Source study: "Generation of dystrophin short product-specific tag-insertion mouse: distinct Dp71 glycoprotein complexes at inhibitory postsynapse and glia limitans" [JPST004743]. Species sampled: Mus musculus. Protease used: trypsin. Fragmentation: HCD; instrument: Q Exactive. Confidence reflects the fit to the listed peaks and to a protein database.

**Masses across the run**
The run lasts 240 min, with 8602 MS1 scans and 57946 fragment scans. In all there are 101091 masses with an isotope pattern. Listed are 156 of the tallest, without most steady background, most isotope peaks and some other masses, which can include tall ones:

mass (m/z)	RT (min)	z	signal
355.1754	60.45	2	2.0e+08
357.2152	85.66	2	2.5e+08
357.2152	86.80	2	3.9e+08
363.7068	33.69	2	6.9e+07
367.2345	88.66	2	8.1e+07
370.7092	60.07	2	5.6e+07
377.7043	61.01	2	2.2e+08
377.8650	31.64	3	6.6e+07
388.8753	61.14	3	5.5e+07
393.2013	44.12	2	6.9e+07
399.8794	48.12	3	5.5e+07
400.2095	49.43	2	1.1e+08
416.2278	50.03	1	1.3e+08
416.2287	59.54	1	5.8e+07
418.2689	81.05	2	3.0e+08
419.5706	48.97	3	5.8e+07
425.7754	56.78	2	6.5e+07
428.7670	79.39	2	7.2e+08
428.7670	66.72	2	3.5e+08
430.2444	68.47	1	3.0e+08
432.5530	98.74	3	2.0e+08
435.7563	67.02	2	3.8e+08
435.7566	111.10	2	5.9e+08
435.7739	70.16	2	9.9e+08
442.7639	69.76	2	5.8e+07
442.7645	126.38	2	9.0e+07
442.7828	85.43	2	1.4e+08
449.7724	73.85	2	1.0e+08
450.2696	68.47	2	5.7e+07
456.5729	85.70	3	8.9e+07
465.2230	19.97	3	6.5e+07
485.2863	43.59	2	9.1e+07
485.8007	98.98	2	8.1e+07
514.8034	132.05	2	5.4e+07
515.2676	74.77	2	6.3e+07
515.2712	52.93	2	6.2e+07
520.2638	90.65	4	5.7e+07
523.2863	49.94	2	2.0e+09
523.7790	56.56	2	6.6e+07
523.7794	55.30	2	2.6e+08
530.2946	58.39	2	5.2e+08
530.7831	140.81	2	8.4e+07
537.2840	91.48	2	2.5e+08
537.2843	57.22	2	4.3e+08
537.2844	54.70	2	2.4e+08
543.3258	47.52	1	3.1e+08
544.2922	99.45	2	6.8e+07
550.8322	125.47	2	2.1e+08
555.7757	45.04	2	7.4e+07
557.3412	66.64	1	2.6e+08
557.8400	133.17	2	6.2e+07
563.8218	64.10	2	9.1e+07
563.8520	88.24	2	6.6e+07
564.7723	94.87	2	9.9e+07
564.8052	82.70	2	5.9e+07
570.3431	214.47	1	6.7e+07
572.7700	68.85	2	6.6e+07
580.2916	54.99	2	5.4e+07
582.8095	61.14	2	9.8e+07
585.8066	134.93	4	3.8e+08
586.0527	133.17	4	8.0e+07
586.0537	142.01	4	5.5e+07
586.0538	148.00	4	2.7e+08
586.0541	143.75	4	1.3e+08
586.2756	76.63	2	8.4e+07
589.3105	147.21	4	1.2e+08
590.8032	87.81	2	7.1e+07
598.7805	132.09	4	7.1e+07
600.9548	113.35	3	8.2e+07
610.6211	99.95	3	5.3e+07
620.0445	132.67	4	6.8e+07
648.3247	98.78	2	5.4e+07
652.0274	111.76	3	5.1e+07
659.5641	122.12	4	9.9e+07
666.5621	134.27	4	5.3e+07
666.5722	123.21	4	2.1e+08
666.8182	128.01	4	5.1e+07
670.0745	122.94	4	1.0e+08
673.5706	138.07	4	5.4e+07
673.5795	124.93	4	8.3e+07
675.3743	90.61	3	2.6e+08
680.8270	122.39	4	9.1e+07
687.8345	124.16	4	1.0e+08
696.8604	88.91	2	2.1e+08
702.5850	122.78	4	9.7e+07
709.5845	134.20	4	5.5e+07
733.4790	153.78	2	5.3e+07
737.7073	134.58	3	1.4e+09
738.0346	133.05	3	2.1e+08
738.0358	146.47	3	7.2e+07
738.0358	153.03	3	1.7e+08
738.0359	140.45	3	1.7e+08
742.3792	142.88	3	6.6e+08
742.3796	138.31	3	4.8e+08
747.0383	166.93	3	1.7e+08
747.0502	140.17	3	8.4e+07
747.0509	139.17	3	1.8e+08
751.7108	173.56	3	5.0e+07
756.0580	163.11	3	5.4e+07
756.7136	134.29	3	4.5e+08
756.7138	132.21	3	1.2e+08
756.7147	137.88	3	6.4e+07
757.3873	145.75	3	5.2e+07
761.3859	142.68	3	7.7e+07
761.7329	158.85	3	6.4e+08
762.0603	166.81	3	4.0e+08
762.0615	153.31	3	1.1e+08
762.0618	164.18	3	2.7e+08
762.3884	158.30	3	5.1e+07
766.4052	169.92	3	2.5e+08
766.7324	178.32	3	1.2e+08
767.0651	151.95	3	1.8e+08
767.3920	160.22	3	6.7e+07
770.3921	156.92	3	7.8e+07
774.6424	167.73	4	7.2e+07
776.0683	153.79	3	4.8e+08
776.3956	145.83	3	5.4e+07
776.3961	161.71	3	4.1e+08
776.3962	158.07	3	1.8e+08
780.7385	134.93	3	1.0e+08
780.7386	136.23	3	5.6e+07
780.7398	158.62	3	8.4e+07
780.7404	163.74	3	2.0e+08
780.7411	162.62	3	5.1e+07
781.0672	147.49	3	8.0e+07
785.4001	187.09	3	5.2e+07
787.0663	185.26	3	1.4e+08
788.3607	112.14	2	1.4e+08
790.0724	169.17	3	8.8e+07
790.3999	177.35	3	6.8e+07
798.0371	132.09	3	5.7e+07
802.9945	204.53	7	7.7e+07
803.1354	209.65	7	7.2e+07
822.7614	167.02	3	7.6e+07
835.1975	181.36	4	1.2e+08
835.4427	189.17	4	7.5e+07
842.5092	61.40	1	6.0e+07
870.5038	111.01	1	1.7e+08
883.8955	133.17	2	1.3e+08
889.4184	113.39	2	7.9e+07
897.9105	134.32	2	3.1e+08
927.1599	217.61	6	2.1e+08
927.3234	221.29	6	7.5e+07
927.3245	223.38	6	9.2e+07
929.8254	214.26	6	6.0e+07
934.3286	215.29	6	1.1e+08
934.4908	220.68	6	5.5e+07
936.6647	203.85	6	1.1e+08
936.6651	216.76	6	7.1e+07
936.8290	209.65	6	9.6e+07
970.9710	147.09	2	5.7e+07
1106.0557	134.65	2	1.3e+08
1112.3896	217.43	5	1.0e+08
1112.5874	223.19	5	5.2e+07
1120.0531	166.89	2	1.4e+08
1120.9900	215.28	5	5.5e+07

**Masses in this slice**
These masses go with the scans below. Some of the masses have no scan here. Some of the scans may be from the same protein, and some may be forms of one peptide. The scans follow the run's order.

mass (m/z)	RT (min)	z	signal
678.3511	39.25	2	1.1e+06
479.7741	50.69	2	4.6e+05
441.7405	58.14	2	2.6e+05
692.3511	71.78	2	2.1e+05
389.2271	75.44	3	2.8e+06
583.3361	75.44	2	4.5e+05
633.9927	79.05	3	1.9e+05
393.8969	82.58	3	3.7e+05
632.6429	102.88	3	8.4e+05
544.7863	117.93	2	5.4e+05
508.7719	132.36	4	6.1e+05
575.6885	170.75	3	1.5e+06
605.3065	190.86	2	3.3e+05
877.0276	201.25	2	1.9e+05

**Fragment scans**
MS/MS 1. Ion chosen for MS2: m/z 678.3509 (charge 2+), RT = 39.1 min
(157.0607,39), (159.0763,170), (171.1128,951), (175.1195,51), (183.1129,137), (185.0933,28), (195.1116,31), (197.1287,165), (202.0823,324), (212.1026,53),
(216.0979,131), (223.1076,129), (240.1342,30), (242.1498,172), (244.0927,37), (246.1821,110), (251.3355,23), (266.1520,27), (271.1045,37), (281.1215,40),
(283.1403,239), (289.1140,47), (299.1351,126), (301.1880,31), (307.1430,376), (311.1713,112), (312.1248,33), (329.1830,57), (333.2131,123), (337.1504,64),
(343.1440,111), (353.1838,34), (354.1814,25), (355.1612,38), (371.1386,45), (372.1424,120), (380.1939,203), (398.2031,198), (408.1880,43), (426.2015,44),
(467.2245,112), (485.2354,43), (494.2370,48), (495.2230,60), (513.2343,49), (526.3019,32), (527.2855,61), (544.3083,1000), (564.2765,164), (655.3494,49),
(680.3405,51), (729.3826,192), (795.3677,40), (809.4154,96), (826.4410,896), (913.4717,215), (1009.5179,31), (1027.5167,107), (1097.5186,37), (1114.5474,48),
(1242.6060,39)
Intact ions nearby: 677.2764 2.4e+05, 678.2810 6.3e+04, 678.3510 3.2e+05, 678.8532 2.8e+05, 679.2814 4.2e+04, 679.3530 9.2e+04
Assigned peaks: 246.1821: y2 +VK, 333.2131: y3 +S, 544.3083: y5 +PN, 729.3826: y7 +GQ, 826.4410: y8 +P, 913.4717: y9 +S, 1027.5167: y10 +N, 1114.5474: y11 +S, 1242.6060: y13 +GA, 171.1128: b2 +LG, 242.1498: b3 +A, 329.1830: b4 +S, 526.3019: y5-H2O, 527.2855: y5-NH3, 809.4154: y8-NH3, 1097.5186: y11-NH3, 311.1713: b4-H2O, 426.2015: b5-NH3, 513.2343: b6-NH3, 795.3677: b9-NH3, 301.1880: a4, 159.0763: internal AS, 185.0933: internal SP, 202.0823: internal SN, 212.1026: internal PN, 216.0979: internal GAS, 271.1045: internal SNS-H2O, 283.1403: internal PGQ, 289.1140: internal SNS, 299.1351: internal NSP, 380.1939: internal PGQP, 398.2031: internal PNSV, 494.2370: internal PGQPN
Sequence: LGASNSPGQPNSVK (0.99)
From: RNA-binding protein 25 (Rbm25, B2RY56)

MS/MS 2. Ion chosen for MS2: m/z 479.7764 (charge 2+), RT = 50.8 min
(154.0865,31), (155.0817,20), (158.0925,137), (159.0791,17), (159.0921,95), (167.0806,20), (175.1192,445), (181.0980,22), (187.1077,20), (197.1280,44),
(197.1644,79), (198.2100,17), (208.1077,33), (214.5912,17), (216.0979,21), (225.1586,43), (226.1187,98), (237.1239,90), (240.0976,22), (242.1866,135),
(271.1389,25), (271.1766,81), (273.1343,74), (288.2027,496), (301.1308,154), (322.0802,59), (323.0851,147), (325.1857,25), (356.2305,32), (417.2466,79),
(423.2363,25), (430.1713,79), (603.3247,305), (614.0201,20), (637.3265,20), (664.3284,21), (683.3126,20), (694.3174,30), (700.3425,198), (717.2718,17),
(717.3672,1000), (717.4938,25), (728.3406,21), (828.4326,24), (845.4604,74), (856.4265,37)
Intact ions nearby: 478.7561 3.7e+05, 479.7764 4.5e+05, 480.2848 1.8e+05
Assigned peaks: 175.1192: y1 +R, 288.2027: y2 +I, 417.2466: y3 +E, 603.3247: y4 +W, 717.3672: y5 +N, 845.4604: y6 +K, 423.2363: y6²⁺, 242.1866: b2 +LK, 356.2305: b3 +N, 158.0925: y1-NH3, 271.1766: y2-NH3, 700.3425: y5-NH3, 828.4326: y6-NH3, 225.1586: b2-NH3, 273.1343: internal NW-CO, 301.1308: internal NW, 430.1713: internal NWE, 159.0921: immonium W
Sequence: LKNWEIR (0.99)
From: RNA-binding protein 25 (Rbm25, B2RY56)

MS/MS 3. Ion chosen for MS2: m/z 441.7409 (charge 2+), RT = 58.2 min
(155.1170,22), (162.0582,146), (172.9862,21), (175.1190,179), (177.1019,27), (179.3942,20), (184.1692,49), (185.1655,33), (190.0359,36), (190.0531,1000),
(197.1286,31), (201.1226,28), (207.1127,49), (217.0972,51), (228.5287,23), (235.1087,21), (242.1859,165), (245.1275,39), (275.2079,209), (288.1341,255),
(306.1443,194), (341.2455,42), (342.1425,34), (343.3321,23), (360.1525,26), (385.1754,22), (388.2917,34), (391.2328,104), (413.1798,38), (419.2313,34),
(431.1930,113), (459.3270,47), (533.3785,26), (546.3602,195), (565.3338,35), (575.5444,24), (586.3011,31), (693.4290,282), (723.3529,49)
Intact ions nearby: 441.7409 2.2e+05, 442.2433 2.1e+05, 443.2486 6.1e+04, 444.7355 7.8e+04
Assigned peaks: 275.2079: y2 +KK, 388.2917: y3 +L, 459.3270: y4 +A, 546.3602: y5 +S, 693.4290: y6 +F, 190.0531: b1 +[Acetyl]-M[Oxidation], 360.1525: b3-CH4SO, 431.1930: b4-CH4SO, 162.0582: a1, 207.1127: internal FS-CO, 217.0972: internal FS-H2O, 235.1087: internal FS, 242.1859: internal LK, 288.1341: internal FSA-H2O, 306.1443: internal FSA, 419.2313: internal FSAL
Sequence: [Acetyl]-M[Oxidation]FSALKK (0.99)
From: Rab-like protein 6 (Rabl6, Q5U3K5)

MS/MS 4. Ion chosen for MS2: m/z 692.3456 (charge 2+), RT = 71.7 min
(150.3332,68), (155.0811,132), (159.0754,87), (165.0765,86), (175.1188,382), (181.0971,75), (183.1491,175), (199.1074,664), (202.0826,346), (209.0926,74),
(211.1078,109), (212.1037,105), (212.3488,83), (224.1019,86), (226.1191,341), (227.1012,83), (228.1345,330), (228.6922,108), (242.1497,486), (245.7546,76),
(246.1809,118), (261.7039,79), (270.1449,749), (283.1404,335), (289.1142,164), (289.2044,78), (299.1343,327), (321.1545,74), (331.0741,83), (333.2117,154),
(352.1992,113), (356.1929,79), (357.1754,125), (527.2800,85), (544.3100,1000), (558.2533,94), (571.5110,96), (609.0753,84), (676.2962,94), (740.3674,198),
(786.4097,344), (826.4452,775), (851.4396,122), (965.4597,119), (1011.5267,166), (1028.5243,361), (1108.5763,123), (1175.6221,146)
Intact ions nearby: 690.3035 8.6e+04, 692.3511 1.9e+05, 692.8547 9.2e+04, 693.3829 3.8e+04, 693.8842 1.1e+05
Against scan 1, the neutral mass is about 27.99 Da heavier. Shared peaks include scan 1's y2, y3, y5 and y8. Shifted by that mass: that scan's b2 to 199.1074, b3 to 270.1449, b4 to 357.1754.
Assigned peaks: 246.1809: y2 +VK, 333.2117: y3 +S, 544.3100: y5 +PN, 826.4452: y8 +PGQ, 199.1074: b2 +[Formyl]-LG, 270.1449: b3 +A, 357.1754: b4 +S, 558.2533: b6 +NS, 527.2800: y5-NH3, 356.1929: y7-H2O²⁺, 181.0971: b2-H2O, 242.1497: a3, 155.0811: internal PG, 159.0754: internal AS, 202.0826: internal SN, 212.1037: internal PN, 226.1191: internal QP, 283.1404: internal PGQ, 289.1142: internal SNS, 299.1343: internal NSP
Sequence: [Formyl]-LGASNSPGQPNSVK (0.90)
From: RNA-binding protein 25 (Rbm25, B2RY56)

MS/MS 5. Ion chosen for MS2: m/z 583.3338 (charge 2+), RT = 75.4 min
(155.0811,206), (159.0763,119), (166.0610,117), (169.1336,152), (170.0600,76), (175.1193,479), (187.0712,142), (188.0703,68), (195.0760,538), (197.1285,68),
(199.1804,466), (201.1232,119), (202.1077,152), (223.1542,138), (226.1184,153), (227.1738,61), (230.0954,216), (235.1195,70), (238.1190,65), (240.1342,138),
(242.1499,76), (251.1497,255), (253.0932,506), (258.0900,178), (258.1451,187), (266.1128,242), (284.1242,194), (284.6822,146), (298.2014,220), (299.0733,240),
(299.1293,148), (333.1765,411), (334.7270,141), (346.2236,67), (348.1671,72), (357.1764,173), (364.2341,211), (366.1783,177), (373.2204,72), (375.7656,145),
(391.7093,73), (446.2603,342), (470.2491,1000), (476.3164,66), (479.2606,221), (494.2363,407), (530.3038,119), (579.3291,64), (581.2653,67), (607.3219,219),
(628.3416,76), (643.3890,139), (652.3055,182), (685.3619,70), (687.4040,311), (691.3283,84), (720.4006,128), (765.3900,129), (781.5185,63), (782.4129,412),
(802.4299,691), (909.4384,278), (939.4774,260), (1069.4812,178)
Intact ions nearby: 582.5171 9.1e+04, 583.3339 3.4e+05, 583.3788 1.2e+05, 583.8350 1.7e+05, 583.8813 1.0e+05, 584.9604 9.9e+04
Assigned peaks: 333.1765: y3 +GEK, 446.2603: y4 +I, 687.4040: y6 +LQ, 802.4299: y7 +D, 470.2491: y8²⁺ +H, 227.1738: b2 +LL, 364.2341: b3 +H, 479.2606: b4 +D, 720.4006: b6 +LQ, 258.1451: y2-H2O, 346.2236: b3-H2O, 199.1804: a2, 357.1764: internal DLQ, 366.1783: internal LHD, 494.2363: internal HDLQ
Sequence: LLHDLQIGEK (0.99)
From: RNA-binding protein 25 (Rbm25, B2RY56)

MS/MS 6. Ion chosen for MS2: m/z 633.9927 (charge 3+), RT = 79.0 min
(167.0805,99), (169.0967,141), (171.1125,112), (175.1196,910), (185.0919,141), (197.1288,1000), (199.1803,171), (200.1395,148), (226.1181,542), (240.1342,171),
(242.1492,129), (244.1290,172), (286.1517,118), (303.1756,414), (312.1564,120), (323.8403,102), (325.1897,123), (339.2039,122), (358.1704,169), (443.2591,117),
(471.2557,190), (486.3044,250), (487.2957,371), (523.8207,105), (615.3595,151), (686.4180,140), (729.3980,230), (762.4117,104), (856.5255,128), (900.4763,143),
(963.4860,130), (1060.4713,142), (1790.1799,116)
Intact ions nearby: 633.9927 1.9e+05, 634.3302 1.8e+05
Assigned peaks: 175.1196: y1 +R, 303.1756: y2 +Q, 487.2957: y4 +AL, 615.3595: y5 +Q, 729.3980: y6 +N, 963.4860: y8 +SM[Oxidation], 244.1290: b2 +DK, 358.1704: b3 +N, 471.2557: b4 +I, 286.1517: y2-NH3, 226.1181: b2-H2O, 443.2591: a4, 169.0967: internal PA, 171.1125: internal GL, 242.1492: internal LQ, 339.2039: internal IPAG
Sequence: DKNIPAGLQSM[Oxidation]NQALQR (0.99)
From: Rab-like protein 6 (Rabl6, Q5U3K5)

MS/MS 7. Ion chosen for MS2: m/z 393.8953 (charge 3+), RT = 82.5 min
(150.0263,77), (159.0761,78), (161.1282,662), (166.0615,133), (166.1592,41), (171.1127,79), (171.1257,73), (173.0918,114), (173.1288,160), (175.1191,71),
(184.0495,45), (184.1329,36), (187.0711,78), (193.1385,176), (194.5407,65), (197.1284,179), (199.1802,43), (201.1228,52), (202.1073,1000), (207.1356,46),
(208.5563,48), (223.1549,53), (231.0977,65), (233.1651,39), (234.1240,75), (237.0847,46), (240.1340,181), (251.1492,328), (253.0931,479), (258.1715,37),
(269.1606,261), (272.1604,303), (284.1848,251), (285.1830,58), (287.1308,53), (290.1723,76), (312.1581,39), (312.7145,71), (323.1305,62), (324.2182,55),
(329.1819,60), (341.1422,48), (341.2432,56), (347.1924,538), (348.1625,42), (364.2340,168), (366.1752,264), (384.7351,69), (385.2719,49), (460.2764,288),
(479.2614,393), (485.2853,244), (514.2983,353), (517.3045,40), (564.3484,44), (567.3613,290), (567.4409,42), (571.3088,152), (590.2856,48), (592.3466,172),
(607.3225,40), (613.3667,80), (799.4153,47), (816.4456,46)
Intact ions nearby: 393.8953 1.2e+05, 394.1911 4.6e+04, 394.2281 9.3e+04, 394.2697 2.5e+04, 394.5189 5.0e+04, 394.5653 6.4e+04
Assigned peaks: 161.1282: y1 +K[Methyl], 290.1723: y2 +E, 347.1924: y3 +G, 460.2764: y4 +I, 816.4456: y7 +DLQ, 364.2340: b3 +LLH, 479.2614: b4 +D, 240.1340: b4²⁺, 592.3466: b5 +L, 272.1604: y2-H2O, 329.1819: y3-H2O, 571.3088: y5-NH3, 799.4153: y7-NH3, 199.1802: a2, 564.3484: a5, 366.1752: internal LHD
Sequence: LLHDLQIGEK[Methyl] (0.45); alternatively LLHDLQIGE[Methyl]K (0.45)
From: RNA-binding protein 25 (Rbm25, B2RY56)

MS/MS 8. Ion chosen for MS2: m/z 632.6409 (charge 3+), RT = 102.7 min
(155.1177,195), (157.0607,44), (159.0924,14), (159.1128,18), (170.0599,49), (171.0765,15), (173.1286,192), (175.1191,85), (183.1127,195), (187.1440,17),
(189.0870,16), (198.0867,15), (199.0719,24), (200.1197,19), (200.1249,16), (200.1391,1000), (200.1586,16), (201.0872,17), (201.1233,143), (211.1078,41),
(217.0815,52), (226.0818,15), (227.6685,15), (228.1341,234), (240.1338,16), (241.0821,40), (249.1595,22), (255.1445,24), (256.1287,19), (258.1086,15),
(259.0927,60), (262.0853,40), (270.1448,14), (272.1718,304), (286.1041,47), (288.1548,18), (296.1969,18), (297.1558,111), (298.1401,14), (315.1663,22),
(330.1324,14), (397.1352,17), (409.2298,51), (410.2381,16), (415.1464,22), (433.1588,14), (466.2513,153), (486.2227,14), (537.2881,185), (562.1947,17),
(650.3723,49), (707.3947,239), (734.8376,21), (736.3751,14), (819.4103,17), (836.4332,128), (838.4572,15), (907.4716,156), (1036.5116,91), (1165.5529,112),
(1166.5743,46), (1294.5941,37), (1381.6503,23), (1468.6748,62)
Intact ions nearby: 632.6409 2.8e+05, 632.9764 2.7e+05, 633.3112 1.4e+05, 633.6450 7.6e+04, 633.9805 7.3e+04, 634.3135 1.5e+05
Assigned peaks: 175.1191: y1 +R, 272.1718: y2 +P, 409.2298: y3 +H, 466.2513: y4 +G, 537.2881: y5 +A, 650.3723: y6 +L, 707.3947: y7 +G, 836.4332: y8 +E, 907.4716: y9 +A, 1036.5116: y10 +E, 1165.5529: y11 +E, 1294.5941: y12 +E, 1468.6748: y14 +SS, 734.8376: y14²⁺, 228.1341: b2 +NI, 315.1663: b3 +S, 255.1445: y2-NH3, 819.4103: y8-NH3, 211.1078: b2-NH3, 297.1558: b3-H2O, 298.1401: b3-NH3, 410.2381: b4-H2O, 200.1391: a2, 173.1286: internal IS-CO, 183.1127: internal IS-H2O, 189.0870: internal SE-CO, 199.0719: internal SE-H2O, 201.0872: internal EA, 201.1233: internal IS, 217.0815: internal SE, 241.0821: internal EE-H2O, 258.1086: internal AEG, 259.0927: internal EE, 270.1448: internal SLS-H2O, 288.1548: internal SLS, 433.1588: internal SSEE
Sequence: NISLSSEEEAEGLAGHPR (0.99)
From: Rab-like protein 6 (Rabl6, Q5U3K5)

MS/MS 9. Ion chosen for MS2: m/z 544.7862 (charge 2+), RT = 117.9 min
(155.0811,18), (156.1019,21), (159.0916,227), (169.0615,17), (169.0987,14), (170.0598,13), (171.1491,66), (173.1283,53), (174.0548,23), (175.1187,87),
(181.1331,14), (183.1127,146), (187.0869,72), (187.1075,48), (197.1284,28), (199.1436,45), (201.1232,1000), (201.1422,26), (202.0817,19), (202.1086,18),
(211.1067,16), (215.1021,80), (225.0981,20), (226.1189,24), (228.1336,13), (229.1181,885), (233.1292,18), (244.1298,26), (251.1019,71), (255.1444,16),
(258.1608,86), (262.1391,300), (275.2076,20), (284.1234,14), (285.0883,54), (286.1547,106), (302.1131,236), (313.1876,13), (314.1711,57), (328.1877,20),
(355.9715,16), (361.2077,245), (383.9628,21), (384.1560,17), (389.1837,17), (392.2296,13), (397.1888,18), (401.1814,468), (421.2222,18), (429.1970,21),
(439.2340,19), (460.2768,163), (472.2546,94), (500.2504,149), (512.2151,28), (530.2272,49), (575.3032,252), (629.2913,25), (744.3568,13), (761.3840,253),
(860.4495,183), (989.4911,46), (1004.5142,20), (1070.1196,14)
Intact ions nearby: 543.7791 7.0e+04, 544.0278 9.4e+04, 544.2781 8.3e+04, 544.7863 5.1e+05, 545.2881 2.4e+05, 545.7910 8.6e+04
Assigned peaks: 262.1391: y2 +DK, 361.2077: y3 +V, 460.2768: y4 +V, 575.3032: y5 +D, 761.3840: y6 +W, 860.4495: y7 +V, 989.4911: y8 +E, 229.1181: b2 +VE, 328.1877: b3 +V, 629.2913: b5 +WD, 244.1298: y2-H2O, 744.3568: y6-NH3, 211.1067: b2-H2O, 201.1232: a2, 171.1491: internal VV-CO, 187.1075: internal DV-CO, 199.1436: internal VV, 215.1021: internal DV, 258.1608: internal VW-CO, 286.1547: internal VW, 302.1131: internal WD, 314.1711: internal DVV, 401.1814: internal VWD, 429.1970: internal DVVD, 500.2504: internal VWDV, 530.2272: internal EVWD, 159.0916: immonium W
Sequence: VEVWDVVDK (0.99)
From: Rab-like protein 6 (Rabl6, Q5U3K5)

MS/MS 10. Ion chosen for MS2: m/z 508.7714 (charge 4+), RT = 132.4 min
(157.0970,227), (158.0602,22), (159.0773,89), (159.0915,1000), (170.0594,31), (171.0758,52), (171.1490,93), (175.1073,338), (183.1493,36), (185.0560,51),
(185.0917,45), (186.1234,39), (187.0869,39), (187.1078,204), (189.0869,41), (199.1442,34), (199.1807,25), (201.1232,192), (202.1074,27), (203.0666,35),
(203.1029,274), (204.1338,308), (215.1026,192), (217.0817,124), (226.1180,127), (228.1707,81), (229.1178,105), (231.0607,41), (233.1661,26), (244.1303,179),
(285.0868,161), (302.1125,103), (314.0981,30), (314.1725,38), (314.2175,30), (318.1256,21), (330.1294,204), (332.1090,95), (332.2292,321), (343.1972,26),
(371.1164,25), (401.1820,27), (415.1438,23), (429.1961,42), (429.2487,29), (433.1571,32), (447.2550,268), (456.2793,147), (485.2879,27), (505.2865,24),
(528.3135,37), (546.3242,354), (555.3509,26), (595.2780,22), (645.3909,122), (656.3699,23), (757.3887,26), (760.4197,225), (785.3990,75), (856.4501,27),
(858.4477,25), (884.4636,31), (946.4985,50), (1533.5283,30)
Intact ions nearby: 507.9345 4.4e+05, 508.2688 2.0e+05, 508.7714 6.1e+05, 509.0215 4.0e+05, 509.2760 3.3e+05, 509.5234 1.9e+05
Assigned peaks: 204.1338: y2 +GK, 332.2292: y3 +K, 447.2550: y4 +D, 546.3242: y5 +V, 645.3909: y6 +V, 760.4197: y7 +D, 946.4985: y8 +W, 203.1029: b2 +TT, 318.1256: b3 +D, 433.1571: b4 +D, 858.4477: b8, 186.1234: y2-H2O, 187.1078: y2-NH3, 314.2175: y3-H2O, 429.2487: y4-H2O, 528.3135: y5-H2O, 185.0917: b2-H2O, 415.1438: b4-H2O, 175.1073: a2, 171.1490: internal VV-CO, 189.0869: internal TD-CO, 199.1442: internal VV, 201.1232: internal VE-CO, 203.0666: internal DD-CO, 215.1026: internal DV, 217.0817: internal TD, 228.1707: internal VK, 229.1178: internal VE, 231.0607: internal DD, 244.1303: internal DK, 302.1125: internal WD, 314.0981: internal TDD-H2O, 314.1725: internal DVV, 330.1294: internal DDV, 332.1090: internal TDD, 343.1972: internal VDK, 401.1820: internal VWD, 429.1961: internal DDVV, 456.2793: internal VKVE, 159.0915: immonium W
Sequence: TTDDVVKVEVWDVVDKGK (0.99)
From: Rab-like protein 6 (Rabl6, Q5U3K5)

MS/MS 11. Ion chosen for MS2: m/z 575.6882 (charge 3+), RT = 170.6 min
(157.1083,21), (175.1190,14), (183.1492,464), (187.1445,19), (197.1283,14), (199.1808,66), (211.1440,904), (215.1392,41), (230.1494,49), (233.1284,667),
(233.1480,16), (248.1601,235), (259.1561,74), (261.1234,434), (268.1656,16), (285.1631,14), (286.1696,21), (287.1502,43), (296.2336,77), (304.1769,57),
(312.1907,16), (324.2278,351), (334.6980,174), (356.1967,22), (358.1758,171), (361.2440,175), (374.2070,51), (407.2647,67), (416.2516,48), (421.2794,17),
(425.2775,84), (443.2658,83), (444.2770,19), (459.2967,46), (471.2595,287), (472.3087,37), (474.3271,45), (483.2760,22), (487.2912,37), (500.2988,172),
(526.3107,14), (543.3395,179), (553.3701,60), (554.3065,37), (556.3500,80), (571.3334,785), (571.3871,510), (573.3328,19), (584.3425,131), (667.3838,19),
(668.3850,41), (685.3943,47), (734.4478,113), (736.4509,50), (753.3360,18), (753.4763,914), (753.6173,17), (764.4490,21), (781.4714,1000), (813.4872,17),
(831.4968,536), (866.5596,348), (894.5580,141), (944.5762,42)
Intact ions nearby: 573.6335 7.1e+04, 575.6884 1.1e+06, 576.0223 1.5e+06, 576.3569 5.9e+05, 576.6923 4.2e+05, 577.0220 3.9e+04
Assigned peaks: 248.1601: y2 +TK, 361.2440: y3 +I, 474.3271: y4 +L, 571.3871: y5 +P, 734.4478: y6 +Y, 831.4968: y7 +P, 416.2516: y7²⁺, 944.5762: y8 +I, 304.1769: b2 +RF, 500.2988: b4 +PV, 571.3334: b5 +A, 286.1696: b5²⁺, 668.3850: b6 +P, 334.6980: b6²⁺, 781.4714: b7 +L, 894.5580: b8 +I, 230.1494: y2-H2O, 553.3701: y5-H2O, 813.4872: y7-H2O, 287.1502: b2-NH3, 483.2760: b4-NH3, 554.3065: b5-NH3, 764.4490: b7-NH3, 543.3395: a5, 753.4763: a7, 866.5596: a8, 183.1492: internal PL-CO, 187.1445: internal IT-CO, 197.1283: internal PV, 211.1440: internal PL, 215.1392: internal IT, 233.1284: internal PY-CO, 261.1234: internal PY, 268.1656: internal PVA, 324.2278: internal PLI, 358.1758: internal PYP, 374.2070: internal IPY, 421.2794: internal PLIP, 425.2775: internal PLIT, 471.2595: internal IPYP, 487.2912: internal LIPY, 584.3425: internal PLIPY, 685.3943: internal PYPLIT
Sequence: RFPVAPLIPYPLITK (0.99)
From: RNA-binding protein 25 (Rbm25, B2RY56)

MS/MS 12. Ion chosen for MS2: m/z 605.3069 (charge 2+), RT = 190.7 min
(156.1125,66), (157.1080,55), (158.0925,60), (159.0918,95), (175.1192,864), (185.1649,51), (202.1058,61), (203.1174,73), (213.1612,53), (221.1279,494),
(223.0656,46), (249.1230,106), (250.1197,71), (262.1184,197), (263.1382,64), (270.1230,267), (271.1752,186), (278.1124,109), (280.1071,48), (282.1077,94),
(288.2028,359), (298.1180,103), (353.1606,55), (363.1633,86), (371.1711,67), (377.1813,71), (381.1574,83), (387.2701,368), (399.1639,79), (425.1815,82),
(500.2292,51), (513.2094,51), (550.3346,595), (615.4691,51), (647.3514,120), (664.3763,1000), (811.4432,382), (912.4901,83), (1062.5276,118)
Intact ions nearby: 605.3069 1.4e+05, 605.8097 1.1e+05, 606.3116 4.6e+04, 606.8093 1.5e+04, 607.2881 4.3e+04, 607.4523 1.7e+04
Assigned peaks: 175.1192: y1 +R, 288.2028: y2 +L, 387.2701: y3 +V, 550.3346: y4 +Y, 664.3763: y5 +N, 811.4432: y6 +F, 912.4901: y7 +T, 298.1180: b2 +[Gln->pyro-Glu]-QW, 399.1639: b3 +T, 157.1080: y1-H2O, 158.0925: y1-NH3, 271.1752: y2-NH3, 647.3514: y5-NH3, 280.1071: b2-H2O, 381.1574: b3-H2O, 270.1230: a2, 371.1711: a3, 185.1649: internal VL-CO, 213.1612: internal VL, 221.1279: internal TF-CO, 249.1230: internal TF, 250.1197: internal NY-CO, 262.1184: internal FN, 263.1382: internal YV, 278.1124: internal NY, 363.1633: internal TFN, 377.1813: internal NYV, 425.1815: internal FNY, 159.0918: immonium W
Sequence: [Gln->pyro-Glu]-QWTFNYVLR (0.99)
From: Rab-like protein 6 (Rabl6, Q5U3K5)

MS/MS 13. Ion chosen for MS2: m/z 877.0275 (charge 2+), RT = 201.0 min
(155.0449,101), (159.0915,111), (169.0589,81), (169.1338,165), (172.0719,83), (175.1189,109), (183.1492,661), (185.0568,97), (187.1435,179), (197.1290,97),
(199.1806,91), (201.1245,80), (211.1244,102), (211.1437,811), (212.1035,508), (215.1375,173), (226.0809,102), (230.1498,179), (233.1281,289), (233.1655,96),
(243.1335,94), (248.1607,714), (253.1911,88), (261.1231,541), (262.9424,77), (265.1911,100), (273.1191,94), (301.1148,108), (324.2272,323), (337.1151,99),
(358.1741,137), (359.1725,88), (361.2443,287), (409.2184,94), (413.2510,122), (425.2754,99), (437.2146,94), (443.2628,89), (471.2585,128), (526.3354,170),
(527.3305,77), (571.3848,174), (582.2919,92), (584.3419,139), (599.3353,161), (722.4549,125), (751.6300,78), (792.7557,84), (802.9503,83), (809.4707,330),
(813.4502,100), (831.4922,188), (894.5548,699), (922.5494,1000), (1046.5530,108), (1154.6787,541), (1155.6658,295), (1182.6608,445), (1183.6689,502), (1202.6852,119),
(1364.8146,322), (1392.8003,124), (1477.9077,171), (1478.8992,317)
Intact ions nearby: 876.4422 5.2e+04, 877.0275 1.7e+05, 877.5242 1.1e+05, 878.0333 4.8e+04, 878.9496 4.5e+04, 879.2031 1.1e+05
Assigned peaks: none made
Sequence: unidentified

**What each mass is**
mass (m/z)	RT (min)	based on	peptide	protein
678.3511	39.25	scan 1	LGASNSPGQPNSVK	Rbm25
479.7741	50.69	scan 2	LKNWEIR	Rbm25
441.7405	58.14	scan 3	[Acetyl]-M[Oxidation]FSALKK	Rabl6
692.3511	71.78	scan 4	[Formyl]-LGASNSPGQPNSVK	Rbm25
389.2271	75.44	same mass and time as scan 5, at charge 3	LLHDLQIGEK	Rbm25
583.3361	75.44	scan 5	LLHDLQIGEK	Rbm25
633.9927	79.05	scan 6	DKNIPAGLQSM[Oxidation]NQALQR	Rabl6
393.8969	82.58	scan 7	LLHDLQIGEK[Methyl] (site uncertain)	Rbm25
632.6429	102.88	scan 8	NISLSSEEEAEGLAGHPR	Rabl6
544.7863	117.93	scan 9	VEVWDVVDK	Rabl6
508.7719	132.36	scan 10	TTDDVVKVEVWDVVDKGK	Rabl6
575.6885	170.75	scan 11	RFPVAPLIPYPLITK	Rbm25
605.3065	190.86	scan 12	[Gln->pyro-Glu]-QWTFNYVLR	Rabl6
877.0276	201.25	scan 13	unassigned	-

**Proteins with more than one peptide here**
- Scans 1, 2, 4, 5, 7 and 11: 4 peptides of RNA-binding protein 25 (Rbm25, B2RY56). These scans cover residues 146-155, 246-260, 456-462 and 667-680 of its 838 residues.
- Scans 3, 6, 8, 9, 10 and 12: 6 peptides of Rab-like protein 6 (Rabl6, Q5U3K5). These scans cover residues 1-7, 18-34, 89-106, 152-160 and 478-495 of its 725 residues.